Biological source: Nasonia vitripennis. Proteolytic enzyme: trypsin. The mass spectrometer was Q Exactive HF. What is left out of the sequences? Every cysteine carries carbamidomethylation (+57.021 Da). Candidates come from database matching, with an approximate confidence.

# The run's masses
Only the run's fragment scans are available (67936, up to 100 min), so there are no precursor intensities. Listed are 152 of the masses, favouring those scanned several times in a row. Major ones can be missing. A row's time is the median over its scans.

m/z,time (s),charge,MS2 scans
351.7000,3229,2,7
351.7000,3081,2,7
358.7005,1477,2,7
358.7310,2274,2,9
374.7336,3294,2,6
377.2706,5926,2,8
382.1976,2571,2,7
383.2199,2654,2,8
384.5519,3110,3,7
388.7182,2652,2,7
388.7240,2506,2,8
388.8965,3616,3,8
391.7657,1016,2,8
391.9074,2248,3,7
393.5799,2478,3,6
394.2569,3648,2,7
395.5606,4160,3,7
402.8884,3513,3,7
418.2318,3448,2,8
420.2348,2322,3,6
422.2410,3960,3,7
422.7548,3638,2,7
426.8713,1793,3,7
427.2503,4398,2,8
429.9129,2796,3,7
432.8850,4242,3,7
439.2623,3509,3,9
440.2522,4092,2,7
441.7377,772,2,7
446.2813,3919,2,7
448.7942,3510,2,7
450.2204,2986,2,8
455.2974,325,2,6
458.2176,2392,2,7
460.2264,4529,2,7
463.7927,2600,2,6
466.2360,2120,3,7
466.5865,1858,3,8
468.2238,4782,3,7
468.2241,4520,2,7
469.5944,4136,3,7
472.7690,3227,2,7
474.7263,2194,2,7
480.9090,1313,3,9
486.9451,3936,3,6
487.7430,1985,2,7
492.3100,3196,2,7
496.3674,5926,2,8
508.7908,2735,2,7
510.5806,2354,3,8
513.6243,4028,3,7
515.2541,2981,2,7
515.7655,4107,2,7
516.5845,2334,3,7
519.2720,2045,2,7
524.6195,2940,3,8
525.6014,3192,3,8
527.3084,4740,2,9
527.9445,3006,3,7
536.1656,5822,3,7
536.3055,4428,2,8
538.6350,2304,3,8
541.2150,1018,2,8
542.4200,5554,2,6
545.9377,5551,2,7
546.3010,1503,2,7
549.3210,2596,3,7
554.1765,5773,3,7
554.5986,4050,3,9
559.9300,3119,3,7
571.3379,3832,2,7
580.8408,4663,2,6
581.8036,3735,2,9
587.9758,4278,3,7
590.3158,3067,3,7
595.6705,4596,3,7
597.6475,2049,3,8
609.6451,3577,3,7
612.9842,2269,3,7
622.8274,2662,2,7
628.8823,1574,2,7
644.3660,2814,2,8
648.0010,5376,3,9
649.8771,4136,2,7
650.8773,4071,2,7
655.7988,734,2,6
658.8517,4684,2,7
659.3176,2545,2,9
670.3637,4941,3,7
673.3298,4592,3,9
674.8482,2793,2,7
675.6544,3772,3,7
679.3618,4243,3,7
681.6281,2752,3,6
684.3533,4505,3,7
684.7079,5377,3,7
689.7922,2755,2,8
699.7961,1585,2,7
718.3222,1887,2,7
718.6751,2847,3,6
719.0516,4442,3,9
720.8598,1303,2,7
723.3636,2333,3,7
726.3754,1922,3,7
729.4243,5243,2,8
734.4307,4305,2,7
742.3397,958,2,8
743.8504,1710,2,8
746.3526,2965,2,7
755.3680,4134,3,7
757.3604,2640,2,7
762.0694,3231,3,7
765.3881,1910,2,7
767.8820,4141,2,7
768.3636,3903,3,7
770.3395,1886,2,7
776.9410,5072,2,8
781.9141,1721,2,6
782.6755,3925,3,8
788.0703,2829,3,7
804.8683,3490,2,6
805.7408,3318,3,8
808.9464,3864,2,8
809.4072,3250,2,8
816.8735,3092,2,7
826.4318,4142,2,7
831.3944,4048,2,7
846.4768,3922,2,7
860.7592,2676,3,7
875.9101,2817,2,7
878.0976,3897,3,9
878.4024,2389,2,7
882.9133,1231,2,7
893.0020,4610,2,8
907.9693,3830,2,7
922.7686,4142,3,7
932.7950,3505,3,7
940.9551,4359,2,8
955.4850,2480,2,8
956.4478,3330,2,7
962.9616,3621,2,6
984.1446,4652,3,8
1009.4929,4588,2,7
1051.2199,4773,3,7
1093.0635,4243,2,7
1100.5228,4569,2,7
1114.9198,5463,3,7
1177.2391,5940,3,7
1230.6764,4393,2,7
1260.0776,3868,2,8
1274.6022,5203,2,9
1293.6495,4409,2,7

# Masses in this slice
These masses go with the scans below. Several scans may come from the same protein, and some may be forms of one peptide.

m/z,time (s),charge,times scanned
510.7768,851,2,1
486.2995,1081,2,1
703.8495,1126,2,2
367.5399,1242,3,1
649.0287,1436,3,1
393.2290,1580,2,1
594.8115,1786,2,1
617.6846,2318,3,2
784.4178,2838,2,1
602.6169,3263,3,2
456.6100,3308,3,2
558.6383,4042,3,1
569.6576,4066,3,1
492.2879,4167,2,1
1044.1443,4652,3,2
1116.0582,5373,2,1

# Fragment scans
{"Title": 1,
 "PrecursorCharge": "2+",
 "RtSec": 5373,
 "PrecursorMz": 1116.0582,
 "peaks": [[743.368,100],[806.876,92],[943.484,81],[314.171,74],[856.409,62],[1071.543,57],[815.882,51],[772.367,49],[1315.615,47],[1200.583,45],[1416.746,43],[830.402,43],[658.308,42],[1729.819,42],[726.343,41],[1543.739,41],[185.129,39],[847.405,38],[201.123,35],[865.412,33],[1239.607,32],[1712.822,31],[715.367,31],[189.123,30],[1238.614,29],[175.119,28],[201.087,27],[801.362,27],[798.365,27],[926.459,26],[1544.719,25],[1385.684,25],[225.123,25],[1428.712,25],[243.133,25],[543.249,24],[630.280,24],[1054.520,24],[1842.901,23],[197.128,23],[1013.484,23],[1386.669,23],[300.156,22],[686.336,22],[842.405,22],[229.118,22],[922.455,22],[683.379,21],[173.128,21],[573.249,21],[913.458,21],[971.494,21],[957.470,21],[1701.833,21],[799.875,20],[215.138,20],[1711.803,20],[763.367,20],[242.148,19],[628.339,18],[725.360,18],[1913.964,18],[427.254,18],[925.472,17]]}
Best hit: QREESISLQEDLDSVLAELG
How sure: 99%
Source protein: WH2 domain-containing protein (A0A7M7QWE1)
Assignments: 743.368 (b6) | 806.876 (b14-H2O^2+) | 943.484 (b8) | 314.171 (internal-LAE) | 856.409 (b15-H2O^2+) | 1071.543 (b9) | 815.882 (b14^2+) | 772.367 (b13^2+) | 1315.615 (b11) | 1200.583 (b10) | 830.402 (b7) | 658.308 (b11^2+) | 1729.819 (b15) | 726.343 (b6-NH3) | 1543.739 (b13) | 185.129 (internal-LA) | 201.123 (internal-SI) | 865.412 (b15^2+) | 1712.822 (b15-NH3) | 189.123 (y2) | 201.087 (internal-AE) | 926.459 (b8-NH3) | 225.123 (internal-EL-H2O) | 1428.712 (b12) | 243.133 (internal-EL) | 543.249 (b4) | 630.280 (b5) | 1054.520 (b9-NH3) | 1842.901 (b16) | 1013.484 (b18-NH3^2+) | 300.156 (y3-H2O) | 229.118 (internal-DL) | 173.128 (internal-SI-CO) | 913.458 (b16-NH3^2+) | 957.470 (b17^2+) | 1701.833 (a15) | 215.138 (internal-EL-CO) | 1711.803 (b15-H2O) | 763.367 (b13-H2O^2+) | 242.148 (internal-LQ) | 725.360 (b6-H2O) | 1913.964 (b17) | 427.254 (internal-LAEL) | 925.472 (b8-H2O)

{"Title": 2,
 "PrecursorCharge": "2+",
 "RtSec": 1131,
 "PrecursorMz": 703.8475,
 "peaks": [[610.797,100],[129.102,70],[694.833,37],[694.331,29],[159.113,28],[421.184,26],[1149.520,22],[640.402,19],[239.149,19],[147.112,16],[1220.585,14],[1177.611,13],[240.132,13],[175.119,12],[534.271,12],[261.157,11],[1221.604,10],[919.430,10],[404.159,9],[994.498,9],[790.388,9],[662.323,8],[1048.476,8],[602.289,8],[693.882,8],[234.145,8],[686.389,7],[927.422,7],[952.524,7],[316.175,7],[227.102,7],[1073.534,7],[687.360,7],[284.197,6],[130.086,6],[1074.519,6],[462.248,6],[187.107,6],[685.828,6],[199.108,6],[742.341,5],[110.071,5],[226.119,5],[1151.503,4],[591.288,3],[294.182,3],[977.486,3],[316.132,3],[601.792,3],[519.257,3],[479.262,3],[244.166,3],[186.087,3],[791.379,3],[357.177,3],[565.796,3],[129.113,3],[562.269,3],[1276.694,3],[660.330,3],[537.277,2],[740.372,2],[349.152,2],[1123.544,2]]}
Best hit: SVPEGNKTDNAFK
How sure: 99%
Source protein: Small ribosomal subunit protein mS31 (A0A7M7G4G1)
Assignments: 610.797 (y11^2+) | 129.102 (y1-H2O) | 694.833 (p-H2O^2+) | 159.113 (a2) | 147.112 (y1) | 1220.585 (y11) | 994.498 (y9) | 602.289 (y11-NH3^2+) | 130.086 (y1-NH3) | 187.107 (b2) | 294.182 (y2) | 601.792 (y11-H2O^2+) | 479.262 (y4) | 562.269 (y10^2+) | 660.330 (y12^2+) | 1123.544 (y10)

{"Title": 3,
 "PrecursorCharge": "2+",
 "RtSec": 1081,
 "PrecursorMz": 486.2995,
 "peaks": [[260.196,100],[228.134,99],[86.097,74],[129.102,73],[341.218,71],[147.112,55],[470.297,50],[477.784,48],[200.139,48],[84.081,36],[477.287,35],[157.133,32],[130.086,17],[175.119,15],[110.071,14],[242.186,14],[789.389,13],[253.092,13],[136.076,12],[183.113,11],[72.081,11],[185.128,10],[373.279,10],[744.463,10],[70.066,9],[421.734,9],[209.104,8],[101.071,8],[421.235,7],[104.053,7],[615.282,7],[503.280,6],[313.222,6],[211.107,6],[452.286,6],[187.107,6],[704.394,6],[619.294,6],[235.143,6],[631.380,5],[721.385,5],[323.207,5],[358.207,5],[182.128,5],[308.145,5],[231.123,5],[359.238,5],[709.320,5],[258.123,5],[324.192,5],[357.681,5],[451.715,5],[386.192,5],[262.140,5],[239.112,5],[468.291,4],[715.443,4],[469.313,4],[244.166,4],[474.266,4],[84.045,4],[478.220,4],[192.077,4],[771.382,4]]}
Best hit: QVLKDQIK
How sure: 99%
Source protein: WH2 domain-containing protein (A0A7M7QWE1)
Assignments: 260.196 (y2) | 228.134 (b2) | 86.097 (Imm-L/I) | 129.102 (y1-H2O) | 341.218 (b3) | 147.112 (y1) | 477.784 (p-NH3^2+) | 200.139 (a2) | 84.081 (Imm-K-NH3) | 477.287 (p-H2O^2+) | 130.086 (y1-NH3) | 242.186 (y2-H2O) | 72.081 (Imm-V) | 744.463 (y6) | 101.071 (a1) | 503.280 (y4) | 313.222 (a3) | 211.107 (b2-NH3) | 452.286 (b4-NH3) | 631.380 (y5) | 323.207 (b3-H2O) | 324.192 (b3-NH3) | 469.313 (b4) | 84.045 (Imm-Q-NH3)

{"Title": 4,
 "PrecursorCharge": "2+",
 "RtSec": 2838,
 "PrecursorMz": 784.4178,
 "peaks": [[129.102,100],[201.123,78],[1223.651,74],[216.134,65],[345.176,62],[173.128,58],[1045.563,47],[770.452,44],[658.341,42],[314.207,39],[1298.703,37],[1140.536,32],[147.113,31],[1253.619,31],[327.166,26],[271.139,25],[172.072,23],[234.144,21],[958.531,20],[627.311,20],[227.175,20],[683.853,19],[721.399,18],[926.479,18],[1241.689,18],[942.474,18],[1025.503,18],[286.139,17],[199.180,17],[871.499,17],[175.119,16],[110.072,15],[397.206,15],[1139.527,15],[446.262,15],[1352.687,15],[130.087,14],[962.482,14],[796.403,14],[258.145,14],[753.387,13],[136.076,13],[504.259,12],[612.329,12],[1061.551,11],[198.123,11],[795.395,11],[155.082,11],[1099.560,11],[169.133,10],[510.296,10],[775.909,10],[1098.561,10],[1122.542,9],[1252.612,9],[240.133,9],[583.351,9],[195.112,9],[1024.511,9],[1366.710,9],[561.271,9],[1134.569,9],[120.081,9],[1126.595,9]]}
Best hit: SKEPSLSESILYSK
How sure: 99%
Source protein: Small ribosomal subunit protein mS31 (A0A7M7G4G1)
Assignments: 129.102 (y1-H2O) | 1223.651 (y11) | 216.134 (b2) | 345.176 (b3) | 314.207 (internal-SIL) | 147.113 (y1) | 327.166 (b3-H2O) | 234.144 (y2) | 926.479 (y8) | 397.206 (y3) | 1352.687 (y12) | 130.087 (y1-NH3) | 136.076 (Imm-Y) | 612.329 (y11^2+) | 198.123 (b2-H2O) | 510.296 (y4) | 1126.595 (y10)

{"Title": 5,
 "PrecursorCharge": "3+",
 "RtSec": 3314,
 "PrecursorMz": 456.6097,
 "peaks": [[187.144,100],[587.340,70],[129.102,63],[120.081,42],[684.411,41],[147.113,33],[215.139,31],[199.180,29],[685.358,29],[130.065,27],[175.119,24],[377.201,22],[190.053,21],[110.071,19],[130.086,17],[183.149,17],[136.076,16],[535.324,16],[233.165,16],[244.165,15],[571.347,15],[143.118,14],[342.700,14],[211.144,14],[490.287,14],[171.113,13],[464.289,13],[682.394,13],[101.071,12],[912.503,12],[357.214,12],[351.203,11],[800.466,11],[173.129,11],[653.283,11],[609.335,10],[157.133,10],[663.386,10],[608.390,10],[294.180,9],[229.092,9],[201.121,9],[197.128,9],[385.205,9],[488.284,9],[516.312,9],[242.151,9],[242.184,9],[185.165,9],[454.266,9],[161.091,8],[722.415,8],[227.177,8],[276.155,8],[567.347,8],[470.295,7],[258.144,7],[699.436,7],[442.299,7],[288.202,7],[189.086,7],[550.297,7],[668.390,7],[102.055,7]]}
Best hit: TILKDLPPLTEK
How sure: 99%
Source protein: WH2 domain-containing protein (A0A7M7QWE1)
Assignments: 187.144 (a2) | 587.340 (y5) | 129.102 (y1-H2O) | 684.411 (p^2+) | 147.113 (y1) | 215.139 (b2) | 377.201 (y3) | 130.086 (y1-NH3) | 571.347 (b5) | 342.700 (y6^2+) | 490.287 (y4) | 912.503 (y8) | 357.214 (internal-LKD) | 197.128 (b2-H2O) | 454.266 (internal-KDLP) | 276.155 (y2) | 470.295 (internal-ILKD) | 258.144 (y2-H2O) | 102.055 (Imm-E)

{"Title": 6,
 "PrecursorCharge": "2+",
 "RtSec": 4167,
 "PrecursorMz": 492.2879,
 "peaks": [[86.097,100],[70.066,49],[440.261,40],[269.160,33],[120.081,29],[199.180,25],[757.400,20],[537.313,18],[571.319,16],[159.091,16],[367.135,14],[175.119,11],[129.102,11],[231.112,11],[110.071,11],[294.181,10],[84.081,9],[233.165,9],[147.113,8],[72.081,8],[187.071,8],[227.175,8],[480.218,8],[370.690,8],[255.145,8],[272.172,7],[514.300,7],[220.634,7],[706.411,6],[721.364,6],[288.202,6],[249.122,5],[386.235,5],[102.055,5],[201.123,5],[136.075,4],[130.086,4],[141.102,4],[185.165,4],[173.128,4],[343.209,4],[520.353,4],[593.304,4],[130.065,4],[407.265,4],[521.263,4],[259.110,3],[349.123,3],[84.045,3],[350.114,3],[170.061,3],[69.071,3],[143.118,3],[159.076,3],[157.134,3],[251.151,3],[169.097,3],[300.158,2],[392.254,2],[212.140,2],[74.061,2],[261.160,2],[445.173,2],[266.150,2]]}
Best hit: LLWGPELR
How sure: 99%
Source protein: NAD-dependent epimerase/dehydratase domain-containing protein (A0A7M7T8V4)
Assignments: 86.097 (Imm-L/I) | 70.066 (Imm-P) | 199.180 (a2) | 757.400 (y6) | 571.319 (y5) | 159.091 (Imm-W) | 175.119 (y1) | 227.175 (b2) | 370.690 (y6-NH3^2+) | 514.300 (y4) | 288.202 (y2) | 102.055 (Imm-E) | 84.045 (Imm-E-H2O)

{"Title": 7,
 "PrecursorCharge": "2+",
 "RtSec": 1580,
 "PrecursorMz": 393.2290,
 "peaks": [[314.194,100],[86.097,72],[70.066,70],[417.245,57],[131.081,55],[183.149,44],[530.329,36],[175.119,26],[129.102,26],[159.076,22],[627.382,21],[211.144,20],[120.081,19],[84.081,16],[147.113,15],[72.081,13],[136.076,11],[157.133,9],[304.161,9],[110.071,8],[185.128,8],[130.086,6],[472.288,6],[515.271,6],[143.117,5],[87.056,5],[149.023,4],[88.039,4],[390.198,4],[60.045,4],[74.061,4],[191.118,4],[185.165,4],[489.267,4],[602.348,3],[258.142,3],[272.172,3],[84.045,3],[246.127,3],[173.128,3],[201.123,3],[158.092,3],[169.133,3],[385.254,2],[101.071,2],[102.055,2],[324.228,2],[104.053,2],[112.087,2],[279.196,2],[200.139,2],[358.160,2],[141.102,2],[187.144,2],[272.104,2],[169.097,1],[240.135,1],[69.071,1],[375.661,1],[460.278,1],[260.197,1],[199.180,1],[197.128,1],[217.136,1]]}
Best hit: SAPLIER
How sure: 95%
Source protein: WH2 domain-containing protein (A0A7M7QWE1)
Assignments: 314.194 (y5^2+) | 86.097 (Imm-L/I) | 70.066 (Imm-P) | 417.245 (y3) | 131.081 (a2) | 183.149 (internal-PL-CO) | 530.329 (y4) | 175.119 (y1) | 159.076 (b2) | 627.382 (y5) | 211.144 (internal-PL) | 304.161 (y2) | 60.045 (a1) | 84.045 (Imm-E-H2O) | 158.092 (y1-NH3) | 102.055 (Imm-E) | 324.228 (internal-PLI) | 112.087 (Imm-R-NH3) | 141.102 (internal-AP-CO) | 169.097 (internal-AP)

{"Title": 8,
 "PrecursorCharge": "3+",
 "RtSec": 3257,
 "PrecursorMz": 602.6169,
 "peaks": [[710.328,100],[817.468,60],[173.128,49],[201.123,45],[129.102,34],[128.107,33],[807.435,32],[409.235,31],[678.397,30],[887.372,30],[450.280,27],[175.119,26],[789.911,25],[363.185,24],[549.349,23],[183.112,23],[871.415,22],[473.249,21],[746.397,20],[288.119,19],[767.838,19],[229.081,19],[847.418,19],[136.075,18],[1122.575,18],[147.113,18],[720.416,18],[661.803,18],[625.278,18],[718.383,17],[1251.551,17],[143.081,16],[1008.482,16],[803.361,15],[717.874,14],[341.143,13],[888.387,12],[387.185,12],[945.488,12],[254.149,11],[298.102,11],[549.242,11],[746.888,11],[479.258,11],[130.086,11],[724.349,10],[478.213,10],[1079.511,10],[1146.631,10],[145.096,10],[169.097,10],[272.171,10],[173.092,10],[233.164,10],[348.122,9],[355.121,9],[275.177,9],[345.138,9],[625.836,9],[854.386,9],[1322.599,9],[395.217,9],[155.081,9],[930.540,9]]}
Best hit: VTADPAGDAHFVFDSEK
How sure: 99%
Source protein: WH2 domain-containing protein (A0A7M7QWE1)
Assignments: 710.328 (y13^2+) | 173.128 (a2) | 201.123 (b2) | 129.102 (y1-H2O) | 363.185 (y3) | 183.112 (b2-H2O) | 871.415 (y7) | 288.119 (internal-TAD) | 767.838 (y14^2+) | 147.113 (y1) | 661.803 (y12^2+) | 625.278 (y5) | 1251.551 (y11) | 1008.482 (y8) | 803.361 (y15^2+) | 341.143 (internal-DPAG) | 387.185 (b4) | 254.149 (b3-H2O) | 549.242 (internal-PAGDAH) | 130.086 (y1-NH3) | 724.349 (y6) | 478.213 (y4) | 1079.511 (y9) | 173.092 (y3-H2O^2+) | 854.386 (y7-NH3) | 1322.599 (y12)

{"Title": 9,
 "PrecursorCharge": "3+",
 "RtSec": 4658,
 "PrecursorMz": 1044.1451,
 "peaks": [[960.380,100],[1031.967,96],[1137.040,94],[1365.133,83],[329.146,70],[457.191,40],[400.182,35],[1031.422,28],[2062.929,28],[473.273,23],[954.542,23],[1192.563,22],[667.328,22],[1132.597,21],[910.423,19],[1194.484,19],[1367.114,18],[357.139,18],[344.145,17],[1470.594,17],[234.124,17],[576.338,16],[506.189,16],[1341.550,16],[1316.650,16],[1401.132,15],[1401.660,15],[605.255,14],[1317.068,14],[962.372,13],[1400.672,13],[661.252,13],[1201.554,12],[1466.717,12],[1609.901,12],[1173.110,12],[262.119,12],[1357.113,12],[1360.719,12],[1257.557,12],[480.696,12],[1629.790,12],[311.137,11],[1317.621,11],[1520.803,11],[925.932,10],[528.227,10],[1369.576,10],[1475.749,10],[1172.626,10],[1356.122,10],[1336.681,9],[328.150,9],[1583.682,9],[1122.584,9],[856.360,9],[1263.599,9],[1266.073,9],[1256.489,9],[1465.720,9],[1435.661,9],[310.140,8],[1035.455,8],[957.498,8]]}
Best hit: AEQAPTEEPIPDEMDDIDAVRDDLQSTK via the M+2 peak
How sure: 90%
Source protein: WH2 domain-containing protein (A0A7M7QWE1)
Assignments: 1031.967 (y18^2+) | 1137.040 (y20^2+) | 1365.133 (y24^2+) | 329.146 (b3) | 457.191 (internal-PTEE) | 400.182 (b4) | 2062.929 (y18) | 1192.563 (y21-H2O^2+) | 667.328 (internal-PTEEPI) | 1132.597 (y10) | 344.145 (internal-DDI) | 576.338 (y5) | 1400.672 (y25^2+) | 1201.554 (y21^2+) | 1360.719 (y12) | 1257.557 (y22-NH3^2+) | 311.137 (b3-H2O) | 925.932 (y16^2+) | 1475.749 (y13) | 1356.122 (y24-H2O^2+) | 328.150 (internal-PTE) | 856.360 (b8) | 1266.073 (y22^2+) | 310.140 (internal-PTE-H2O)

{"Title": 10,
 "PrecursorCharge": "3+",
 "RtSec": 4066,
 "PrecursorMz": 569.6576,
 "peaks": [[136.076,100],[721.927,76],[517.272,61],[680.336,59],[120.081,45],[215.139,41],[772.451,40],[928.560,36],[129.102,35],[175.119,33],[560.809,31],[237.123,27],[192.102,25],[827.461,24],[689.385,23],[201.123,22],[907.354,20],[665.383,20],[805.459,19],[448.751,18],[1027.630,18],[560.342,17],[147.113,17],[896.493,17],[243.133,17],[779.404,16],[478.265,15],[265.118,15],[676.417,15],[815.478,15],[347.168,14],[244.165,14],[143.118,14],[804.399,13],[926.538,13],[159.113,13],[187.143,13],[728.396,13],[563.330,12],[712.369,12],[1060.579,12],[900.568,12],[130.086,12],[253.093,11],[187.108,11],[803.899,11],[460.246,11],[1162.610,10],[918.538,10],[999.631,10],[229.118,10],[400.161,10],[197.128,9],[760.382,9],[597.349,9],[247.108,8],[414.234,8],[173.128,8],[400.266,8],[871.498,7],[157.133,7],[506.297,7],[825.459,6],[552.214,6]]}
Best hit: YTILRPAIVYGIGDR
How sure: 99%
Source protein: NAD-dependent epimerase/dehydratase domain-containing protein (A0A7M7T8V4)
Assignments: 136.076 (Imm-Y) | 721.927 (y13^2+) | 517.272 (y5) | 680.336 (y6) | 215.139 (internal-TI) | 772.451 (y14^2+) | 928.560 (b8) | 175.119 (y1) | 237.123 (a2) | 665.383 (y12^2+) | 1027.630 (b9) | 779.404 (y7) | 265.118 (b2) | 815.478 (b7) | 347.168 (y3) | 187.143 (internal-TI-CO) | 1060.579 (y10) | 900.568 (a8) | 460.246 (y4) | 999.631 (a9) | 197.128 (internal-TI-H2O) | 247.108 (b2-H2O)
Probable second peptide in the scan: DHFSTFGDIESINVK (3+), giving 147.113 (y1) | 253.093 (b2) | 400.161 (b3) | 560.342 (y5) | 689.385 (y6) | 907.354 (b8)

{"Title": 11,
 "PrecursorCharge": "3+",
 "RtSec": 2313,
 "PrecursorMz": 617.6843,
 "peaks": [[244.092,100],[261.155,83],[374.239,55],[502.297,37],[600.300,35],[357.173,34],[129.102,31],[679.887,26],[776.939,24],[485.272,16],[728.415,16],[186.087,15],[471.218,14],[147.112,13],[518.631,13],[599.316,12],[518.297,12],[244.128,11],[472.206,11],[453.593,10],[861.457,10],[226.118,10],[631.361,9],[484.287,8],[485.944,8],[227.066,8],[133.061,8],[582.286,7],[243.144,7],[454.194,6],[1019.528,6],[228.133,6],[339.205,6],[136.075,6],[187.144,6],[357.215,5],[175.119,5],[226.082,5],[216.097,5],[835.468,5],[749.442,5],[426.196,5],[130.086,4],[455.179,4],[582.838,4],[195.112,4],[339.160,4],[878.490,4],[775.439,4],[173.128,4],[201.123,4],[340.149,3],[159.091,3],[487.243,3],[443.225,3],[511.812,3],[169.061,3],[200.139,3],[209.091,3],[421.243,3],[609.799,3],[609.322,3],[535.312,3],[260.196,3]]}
Best hit: ANIPPPPPPRPPPPPPGR
How sure: 90%
Source protein: WH2 domain-containing protein (A0A7M7QWE1)
Assignments: 679.887 (y13^2+) | 776.939 (y15^2+) | 728.415 (y14^2+) | 186.087 (b2) | 518.631 (y15^3+ 13C) | 518.297 (y15^3+) | 631.361 (y12^2+) | 175.119 (y1) | 582.838 (y11^2+) | 169.061 (b2-NH3)

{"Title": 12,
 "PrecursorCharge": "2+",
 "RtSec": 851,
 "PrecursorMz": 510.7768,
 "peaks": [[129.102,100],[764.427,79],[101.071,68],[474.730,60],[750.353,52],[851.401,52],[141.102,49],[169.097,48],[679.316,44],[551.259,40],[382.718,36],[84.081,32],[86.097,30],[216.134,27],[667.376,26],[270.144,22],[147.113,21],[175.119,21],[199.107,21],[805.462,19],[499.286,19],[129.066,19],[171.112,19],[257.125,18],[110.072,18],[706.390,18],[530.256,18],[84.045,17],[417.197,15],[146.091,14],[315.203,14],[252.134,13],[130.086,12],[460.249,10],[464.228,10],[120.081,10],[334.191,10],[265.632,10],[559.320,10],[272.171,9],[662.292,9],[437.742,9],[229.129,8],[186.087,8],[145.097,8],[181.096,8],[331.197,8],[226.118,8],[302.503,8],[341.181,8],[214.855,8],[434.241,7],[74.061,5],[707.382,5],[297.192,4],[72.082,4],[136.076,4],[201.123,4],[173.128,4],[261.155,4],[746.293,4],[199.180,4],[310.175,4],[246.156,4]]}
Best hit: AGQPPAPAPSK
How sure: 99%
Source protein: WH2 domain-containing protein (A0A7M7QWE1)
Assignments: 129.102 (y1-H2O) | 764.427 (y8) | 101.071 (a2) | 382.718 (y8^2+) | 84.081 (Imm-K-NH3) | 216.134 (y2-H2O) | 667.376 (y7) | 147.113 (y1) | 499.286 (y5) | 129.066 (b2) | 257.125 (b3) | 84.045 (Imm-Q-NH3) | 130.086 (y1-NH3) | 334.191 (y7^2+) | 437.742 (y9-H2O^2+) | 229.129 (a3) | 331.197 (y3) | 434.241 (internal-PPAPA)
Probable second peptide in the scan: APTAQSSMAR (2+), giving 169.097 (b2) | 175.119 (y1) | 246.156 (y2) | 270.144 (b3) | 341.181 (b4) | 464.228 (y4) | 551.259 (y5) | 679.316 (y6) | 750.353 (y7) | 851.401 (y8)

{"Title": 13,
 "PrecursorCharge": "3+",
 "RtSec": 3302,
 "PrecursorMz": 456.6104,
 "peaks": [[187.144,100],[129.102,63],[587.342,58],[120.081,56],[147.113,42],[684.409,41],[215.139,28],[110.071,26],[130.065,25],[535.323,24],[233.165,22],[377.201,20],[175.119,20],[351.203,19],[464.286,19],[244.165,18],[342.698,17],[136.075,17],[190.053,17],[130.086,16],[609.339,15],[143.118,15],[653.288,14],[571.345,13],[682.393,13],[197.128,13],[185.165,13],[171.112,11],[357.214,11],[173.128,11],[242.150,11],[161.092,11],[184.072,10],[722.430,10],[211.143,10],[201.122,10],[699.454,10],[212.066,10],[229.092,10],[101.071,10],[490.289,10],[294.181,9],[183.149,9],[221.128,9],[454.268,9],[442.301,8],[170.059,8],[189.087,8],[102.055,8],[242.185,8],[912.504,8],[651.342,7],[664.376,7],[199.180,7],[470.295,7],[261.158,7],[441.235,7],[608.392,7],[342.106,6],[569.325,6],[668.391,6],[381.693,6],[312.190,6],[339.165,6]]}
The same precursor as scan 5 and at about the same time. Recurring here: that scan's b2, b5, y1, y3, y4, y5, y6^2+ and y8.
Best hit: TILKDLPPLTEK
How sure: 99%
Source protein: WH2 domain-containing protein (A0A7M7QWE1)
Assignments: 187.144 (a2) | 129.102 (y1-H2O) | 587.342 (y5) | 147.113 (y1) | 684.409 (p^2+) | 215.139 (b2) | 377.201 (y3) | 342.698 (y6^2+) | 130.086 (y1-NH3) | 571.345 (b5) | 197.128 (b2-H2O) | 357.214 (internal-LKD) | 490.289 (y4) | 294.181 (internal-PLT-H2O) | 454.268 (internal-KDLP) | 102.055 (Imm-E) | 912.504 (y8) | 470.295 (internal-ILKD) | 441.235 (internal-PLTE) | 569.325 (y5-H2O) | 312.190 (internal-PLT)

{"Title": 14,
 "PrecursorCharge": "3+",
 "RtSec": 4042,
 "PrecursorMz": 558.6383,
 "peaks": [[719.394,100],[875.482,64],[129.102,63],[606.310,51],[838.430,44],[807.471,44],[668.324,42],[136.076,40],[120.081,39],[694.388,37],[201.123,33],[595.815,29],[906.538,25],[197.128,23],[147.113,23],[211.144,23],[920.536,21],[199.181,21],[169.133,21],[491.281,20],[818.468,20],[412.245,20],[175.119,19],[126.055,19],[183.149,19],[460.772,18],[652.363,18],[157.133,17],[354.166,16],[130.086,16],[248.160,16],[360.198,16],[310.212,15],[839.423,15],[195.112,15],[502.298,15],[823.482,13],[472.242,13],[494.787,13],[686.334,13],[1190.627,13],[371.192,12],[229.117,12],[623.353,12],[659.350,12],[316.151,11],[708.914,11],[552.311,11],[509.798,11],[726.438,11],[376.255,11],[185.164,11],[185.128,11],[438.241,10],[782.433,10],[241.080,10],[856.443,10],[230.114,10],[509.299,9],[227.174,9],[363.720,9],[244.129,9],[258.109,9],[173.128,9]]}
Best hit: QELLSDLGVLDDKTK
How sure: 99%
Source protein: Small ribosomal subunit protein mS31 (A0A7M7G4G1)
Assignments: 719.394 (y6) | 875.482 (y8) | 129.102 (y1-H2O) | 606.310 (y5) | 838.430 (b8-H2O) | 668.324 (b6-H2O) | 201.123 (internal-LS) | 595.815 (y11^2+) | 147.113 (y1) | 199.181 (internal-LL-CO) | 491.281 (y4) | 818.468 (y7) | 652.363 (y12^2+) | 354.166 (b3-NH3) | 130.086 (y1-NH3) | 248.160 (y2) | 360.198 (y6^2+) | 839.423 (b8-NH3) | 472.242 (internal-LDDK) | 494.787 (y9^2+) | 686.334 (b6) | 1190.627 (y11) | 371.192 (b3) | 229.117 (internal-DL) | 316.151 (internal-LSD) | 376.255 (y3) | 438.241 (y8^2+) | 241.080 (b2-NH3) | 856.443 (b8) | 230.114 (a2) | 227.174 (internal-LL) | 244.129 (internal-DK) | 258.109 (b2) | 173.128 (internal-LS-CO)

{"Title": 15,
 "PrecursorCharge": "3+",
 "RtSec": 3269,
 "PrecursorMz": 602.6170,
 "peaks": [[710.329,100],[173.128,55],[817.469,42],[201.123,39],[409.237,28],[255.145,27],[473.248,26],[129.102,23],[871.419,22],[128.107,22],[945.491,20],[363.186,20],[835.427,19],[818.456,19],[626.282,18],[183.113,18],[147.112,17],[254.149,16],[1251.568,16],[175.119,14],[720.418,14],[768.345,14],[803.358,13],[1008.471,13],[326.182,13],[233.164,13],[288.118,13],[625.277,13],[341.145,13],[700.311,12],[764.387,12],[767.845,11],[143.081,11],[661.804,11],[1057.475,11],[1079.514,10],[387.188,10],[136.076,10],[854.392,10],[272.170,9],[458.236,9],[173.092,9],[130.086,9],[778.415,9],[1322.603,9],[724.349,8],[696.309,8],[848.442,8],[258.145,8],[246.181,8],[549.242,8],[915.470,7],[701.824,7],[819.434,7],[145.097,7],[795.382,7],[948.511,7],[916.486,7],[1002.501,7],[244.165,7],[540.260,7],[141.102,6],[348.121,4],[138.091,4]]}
The same precursor as scan 8 and at about the same time. Recurring here: that scan's y8, y9, y11, y12, y12^2+, y13^2+, y14^2+ and y15^2+.
Best hit: VTADPAGDAHFVFDSEK
How sure: 99%
Source protein: WH2 domain-containing protein (A0A7M7QWE1)
Assignments: 710.329 (y13^2+) | 173.128 (a2) | 201.123 (b2) | 129.102 (y1-H2O) | 871.419 (y7) | 363.186 (y3) | 626.282 (y11^2+) | 183.113 (b2-H2O) | 147.112 (y1) | 254.149 (b3-H2O) | 1251.568 (y11) | 768.345 (y14^2+ 13C) | 803.358 (y15^2+) | 1008.471 (y8) | 288.118 (internal-TAD) | 625.277 (y5) | 341.145 (internal-DPAG) | 767.845 (y14^2+) | 661.804 (y12^2+) | 1079.514 (y9) | 387.188 (b4) | 854.392 (y7-NH3) | 173.092 (y3-H2O^2+) | 130.086 (y1-NH3) | 1322.603 (y12) | 724.349 (y6) | 258.145 (y2-H2O) | 549.242 (internal-PAGDAH) | 701.824 (y13-NH3^2+) | 244.165 (a3) | 540.260 (y9^2+)

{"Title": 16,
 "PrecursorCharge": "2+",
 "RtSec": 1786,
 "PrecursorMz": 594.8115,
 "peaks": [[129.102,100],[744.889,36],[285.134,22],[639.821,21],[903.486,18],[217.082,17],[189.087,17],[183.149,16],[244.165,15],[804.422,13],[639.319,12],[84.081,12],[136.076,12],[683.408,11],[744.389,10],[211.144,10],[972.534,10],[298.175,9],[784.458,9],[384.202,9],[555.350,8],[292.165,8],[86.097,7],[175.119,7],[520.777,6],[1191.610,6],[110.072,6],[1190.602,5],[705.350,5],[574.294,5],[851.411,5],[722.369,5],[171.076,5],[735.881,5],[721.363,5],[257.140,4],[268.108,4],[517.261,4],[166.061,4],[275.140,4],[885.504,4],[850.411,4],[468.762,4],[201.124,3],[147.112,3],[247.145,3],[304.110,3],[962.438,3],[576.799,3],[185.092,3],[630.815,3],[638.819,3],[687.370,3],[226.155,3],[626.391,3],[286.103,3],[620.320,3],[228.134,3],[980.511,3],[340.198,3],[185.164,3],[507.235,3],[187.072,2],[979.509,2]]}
Best hit: SESTTGAPTLPK
How sure: 99%
Source protein: WH2 domain-containing protein (A0A7M7QWE1)
Assignments: 129.102 (y1-H2O) | 217.082 (b2) | 189.087 (a2) | 244.165 (y2) | 84.081 (Imm-K-NH3) | 683.408 (y7) | 972.534 (y10) | 784.458 (y8) | 555.350 (y5) | 86.097 (Imm-L/I) | 885.504 (y9) | 147.112 (y1) | 304.110 (b3) | 226.155 (y2-H2O) | 626.391 (y6) | 286.103 (b3-H2O)
Probable second peptide in the scan: YKPISPNKETLNSMR (3+), giving 175.119 (y1) | 292.165 (b2) | 507.235 (y4) | 620.320 (y5) | 721.363 (y6) | 850.411 (y7)

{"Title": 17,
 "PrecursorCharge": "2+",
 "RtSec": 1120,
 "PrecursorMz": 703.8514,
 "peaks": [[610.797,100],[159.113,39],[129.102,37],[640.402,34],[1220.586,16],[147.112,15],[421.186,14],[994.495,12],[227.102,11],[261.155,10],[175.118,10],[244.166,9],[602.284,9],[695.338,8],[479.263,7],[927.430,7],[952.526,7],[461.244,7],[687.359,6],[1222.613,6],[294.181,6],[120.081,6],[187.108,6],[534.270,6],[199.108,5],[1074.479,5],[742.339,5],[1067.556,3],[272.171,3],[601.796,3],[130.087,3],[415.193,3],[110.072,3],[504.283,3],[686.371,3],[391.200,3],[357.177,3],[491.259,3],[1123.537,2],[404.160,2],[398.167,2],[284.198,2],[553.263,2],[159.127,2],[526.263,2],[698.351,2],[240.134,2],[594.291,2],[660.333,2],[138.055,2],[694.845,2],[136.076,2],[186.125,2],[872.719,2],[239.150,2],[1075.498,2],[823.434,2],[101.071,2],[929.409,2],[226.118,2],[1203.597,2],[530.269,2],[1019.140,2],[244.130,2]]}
Same precursor as scan 2 and at about the same time. The peaks in common include that scan's y1, y2, y4, y9, y10, y11, y11^2+ and y12^2+.
Best hit: SVPEGNKTDNAFK
How sure: 99%
Source protein: Small ribosomal subunit protein mS31 (A0A7M7G4G1)
Assignments: 610.797 (y11^2+) | 159.113 (a2) | 129.102 (y1-H2O) | 1220.586 (y11) | 147.112 (y1) | 994.495 (y9) | 227.102 (internal-PE) | 602.284 (y11-NH3^2+) | 695.338 (y6) | 479.263 (y4) | 294.181 (y2) | 120.081 (Imm-F) | 187.108 (b2) | 199.108 (internal-PE-CO) | 601.796 (y11-H2O^2+) | 130.087 (y1-NH3) | 1123.537 (y10) | 398.167 (internal-PEGN) | 553.263 (y10-H2O^2+) | 526.263 (internal-PEGNK) | 594.291 (y5) | 660.333 (y12^2+) | 694.845 (p-H2O^2+) | 823.434 (y7)

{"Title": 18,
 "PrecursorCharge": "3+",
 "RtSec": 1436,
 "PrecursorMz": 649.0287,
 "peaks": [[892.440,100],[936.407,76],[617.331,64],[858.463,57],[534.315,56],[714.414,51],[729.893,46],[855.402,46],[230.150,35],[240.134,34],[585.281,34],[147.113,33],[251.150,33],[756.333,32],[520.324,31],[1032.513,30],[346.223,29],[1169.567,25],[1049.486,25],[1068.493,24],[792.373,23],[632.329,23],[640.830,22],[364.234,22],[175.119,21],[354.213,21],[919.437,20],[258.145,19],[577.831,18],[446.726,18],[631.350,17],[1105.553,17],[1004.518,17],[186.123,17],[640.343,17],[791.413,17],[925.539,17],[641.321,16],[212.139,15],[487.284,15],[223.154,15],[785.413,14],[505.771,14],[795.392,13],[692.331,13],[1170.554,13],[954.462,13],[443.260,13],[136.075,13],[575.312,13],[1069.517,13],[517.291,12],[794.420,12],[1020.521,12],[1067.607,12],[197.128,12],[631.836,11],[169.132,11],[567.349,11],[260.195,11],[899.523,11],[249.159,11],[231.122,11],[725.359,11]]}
Best hit: TKKEPVIEKPYDEQLK
How sure: 99%
Source protein: Small ribosomal subunit protein mS31 (A0A7M7G4G1)
Assignments: 892.440 (y7) | 858.463 (y14^2+) | 729.893 (y12^2+) | 230.150 (b2) | 147.113 (y1) | 632.329 (y5) | 446.726 (y7^2+) | 925.539 (b8) | 212.139 (b2-H2O) | 487.284 (b4) | 785.413 (y13-H2O^2+) | 795.392 (y6) | 136.075 (Imm-Y) | 517.291 (y4) | 794.420 (y13^2+) | 1020.521 (y8) | 631.836 (y10^2+) | 567.349 (internal-PVIEK) | 260.195 (y2)
Probable second peptide in the scan: KTNVVEYAM[Oxidation]AR (2+), giving 175.119 (y1) | 443.260 (b4) | 756.333 (y6) | 855.402 (y7) | 1169.567 (y10)

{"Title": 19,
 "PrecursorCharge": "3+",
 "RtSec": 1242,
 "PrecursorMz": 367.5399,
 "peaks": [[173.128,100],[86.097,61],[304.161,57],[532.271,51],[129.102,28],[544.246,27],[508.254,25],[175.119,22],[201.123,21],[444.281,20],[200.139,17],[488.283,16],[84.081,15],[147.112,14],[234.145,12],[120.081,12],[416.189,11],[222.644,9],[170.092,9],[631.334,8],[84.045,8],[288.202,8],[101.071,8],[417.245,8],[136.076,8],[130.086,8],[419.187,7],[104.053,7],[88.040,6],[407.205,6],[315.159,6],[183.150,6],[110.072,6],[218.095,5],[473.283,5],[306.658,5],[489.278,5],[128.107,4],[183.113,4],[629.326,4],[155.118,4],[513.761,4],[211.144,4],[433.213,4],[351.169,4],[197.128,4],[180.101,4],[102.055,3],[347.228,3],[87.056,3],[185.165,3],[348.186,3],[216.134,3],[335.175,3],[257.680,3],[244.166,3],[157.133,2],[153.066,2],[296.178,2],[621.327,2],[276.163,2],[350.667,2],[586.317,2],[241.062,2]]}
Best hit: SRGDQIPLSK
How sure: 99%
Source protein: WH2 domain-containing protein (A0A7M7QWE1)
Assignments: 86.097 (Imm-L/I) | 129.102 (y1-H2O) | 544.246 (b5) | 444.281 (y4) | 84.081 (Imm-K-NH3) | 147.112 (y1) | 234.145 (y2) | 416.189 (b4) | 222.644 (y4^2+) | 84.045 (Imm-Q-NH3) | 101.071 (Imm-Q) | 130.086 (y1-NH3) | 88.040 (Imm-D) | 347.228 (y3) | 216.134 (y2-H2O)

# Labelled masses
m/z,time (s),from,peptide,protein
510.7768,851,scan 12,AGQPPAPAPSK,WH2 domain-containing protein (A0A7M7QWE1)
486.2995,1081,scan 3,QVLKDQIK,WH2 domain-containing protein (A0A7M7QWE1)
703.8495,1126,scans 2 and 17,SVPEGNKTDNAFK,Small ribosomal subunit protein mS31 (A0A7M7G4G1)
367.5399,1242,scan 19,SRGDQIPLSK,WH2 domain-containing protein (A0A7M7QWE1)
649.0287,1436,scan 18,TKKEPVIEKPYDEQLK,Small ribosomal subunit protein mS31 (A0A7M7G4G1)
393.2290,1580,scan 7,SAPLIER,WH2 domain-containing protein (A0A7M7QWE1)
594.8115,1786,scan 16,SESTTGAPTLPK,WH2 domain-containing protein (A0A7M7QWE1)
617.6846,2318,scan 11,ANIPPPPPPRPPPPPPGR,WH2 domain-containing protein (A0A7M7QWE1)
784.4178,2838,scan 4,SKEPSLSESILYSK,Small ribosomal subunit protein mS31 (A0A7M7G4G1)
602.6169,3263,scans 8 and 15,VTADPAGDAHFVFDSEK,WH2 domain-containing protein (A0A7M7QWE1)
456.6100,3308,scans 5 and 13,TILKDLPPLTEK,WH2 domain-containing protein (A0A7M7QWE1)
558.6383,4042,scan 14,QELLSDLGVLDDKTK,Small ribosomal subunit protein mS31 (A0A7M7G4G1)
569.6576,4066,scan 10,YTILRPAIVYGIGDR,NAD-dependent epimerase/dehydratase domain-containing protein (A0A7M7T8V4)
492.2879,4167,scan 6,LLWGPELR,NAD-dependent epimerase/dehydratase domain-containing protein (A0A7M7T8V4)
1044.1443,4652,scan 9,AEQAPTEEPIPDEMDDIDAVRDDLQSTK via the M+2 peak,WH2 domain-containing protein (A0A7M7QWE1)
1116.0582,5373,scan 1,QREESISLQEDLDSVLAELG,WH2 domain-containing protein (A0A7M7QWE1)

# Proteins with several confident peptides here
- Scans 1, 3, 5, 7, 8, 9, 11, 12, 13, 15, 16 and 19: 10 peptides of WH2 domain-containing protein (A0A7M7QWE1). These scans cover residues 97-107, 133-154, 159-188, 228-234, 239-255, 304-331, 601-608 and 727-746 of its 746 residues.
- Scans 2, 4, 14, 17 and 18: 4 peptides of Small ribosomal subunit protein mS31 (A0A7M7G4G1). These scans cover residues 103-115, 131-146, 231-244 and 395-409 of its 420 residues.
- Scans 6 and 10: 2 peptides of NAD-dependent epimerase/dehydratase domain-containing protein (A0A7M7T8V4). These scans cover residues 177-191 and 213-220 of its 374 residues.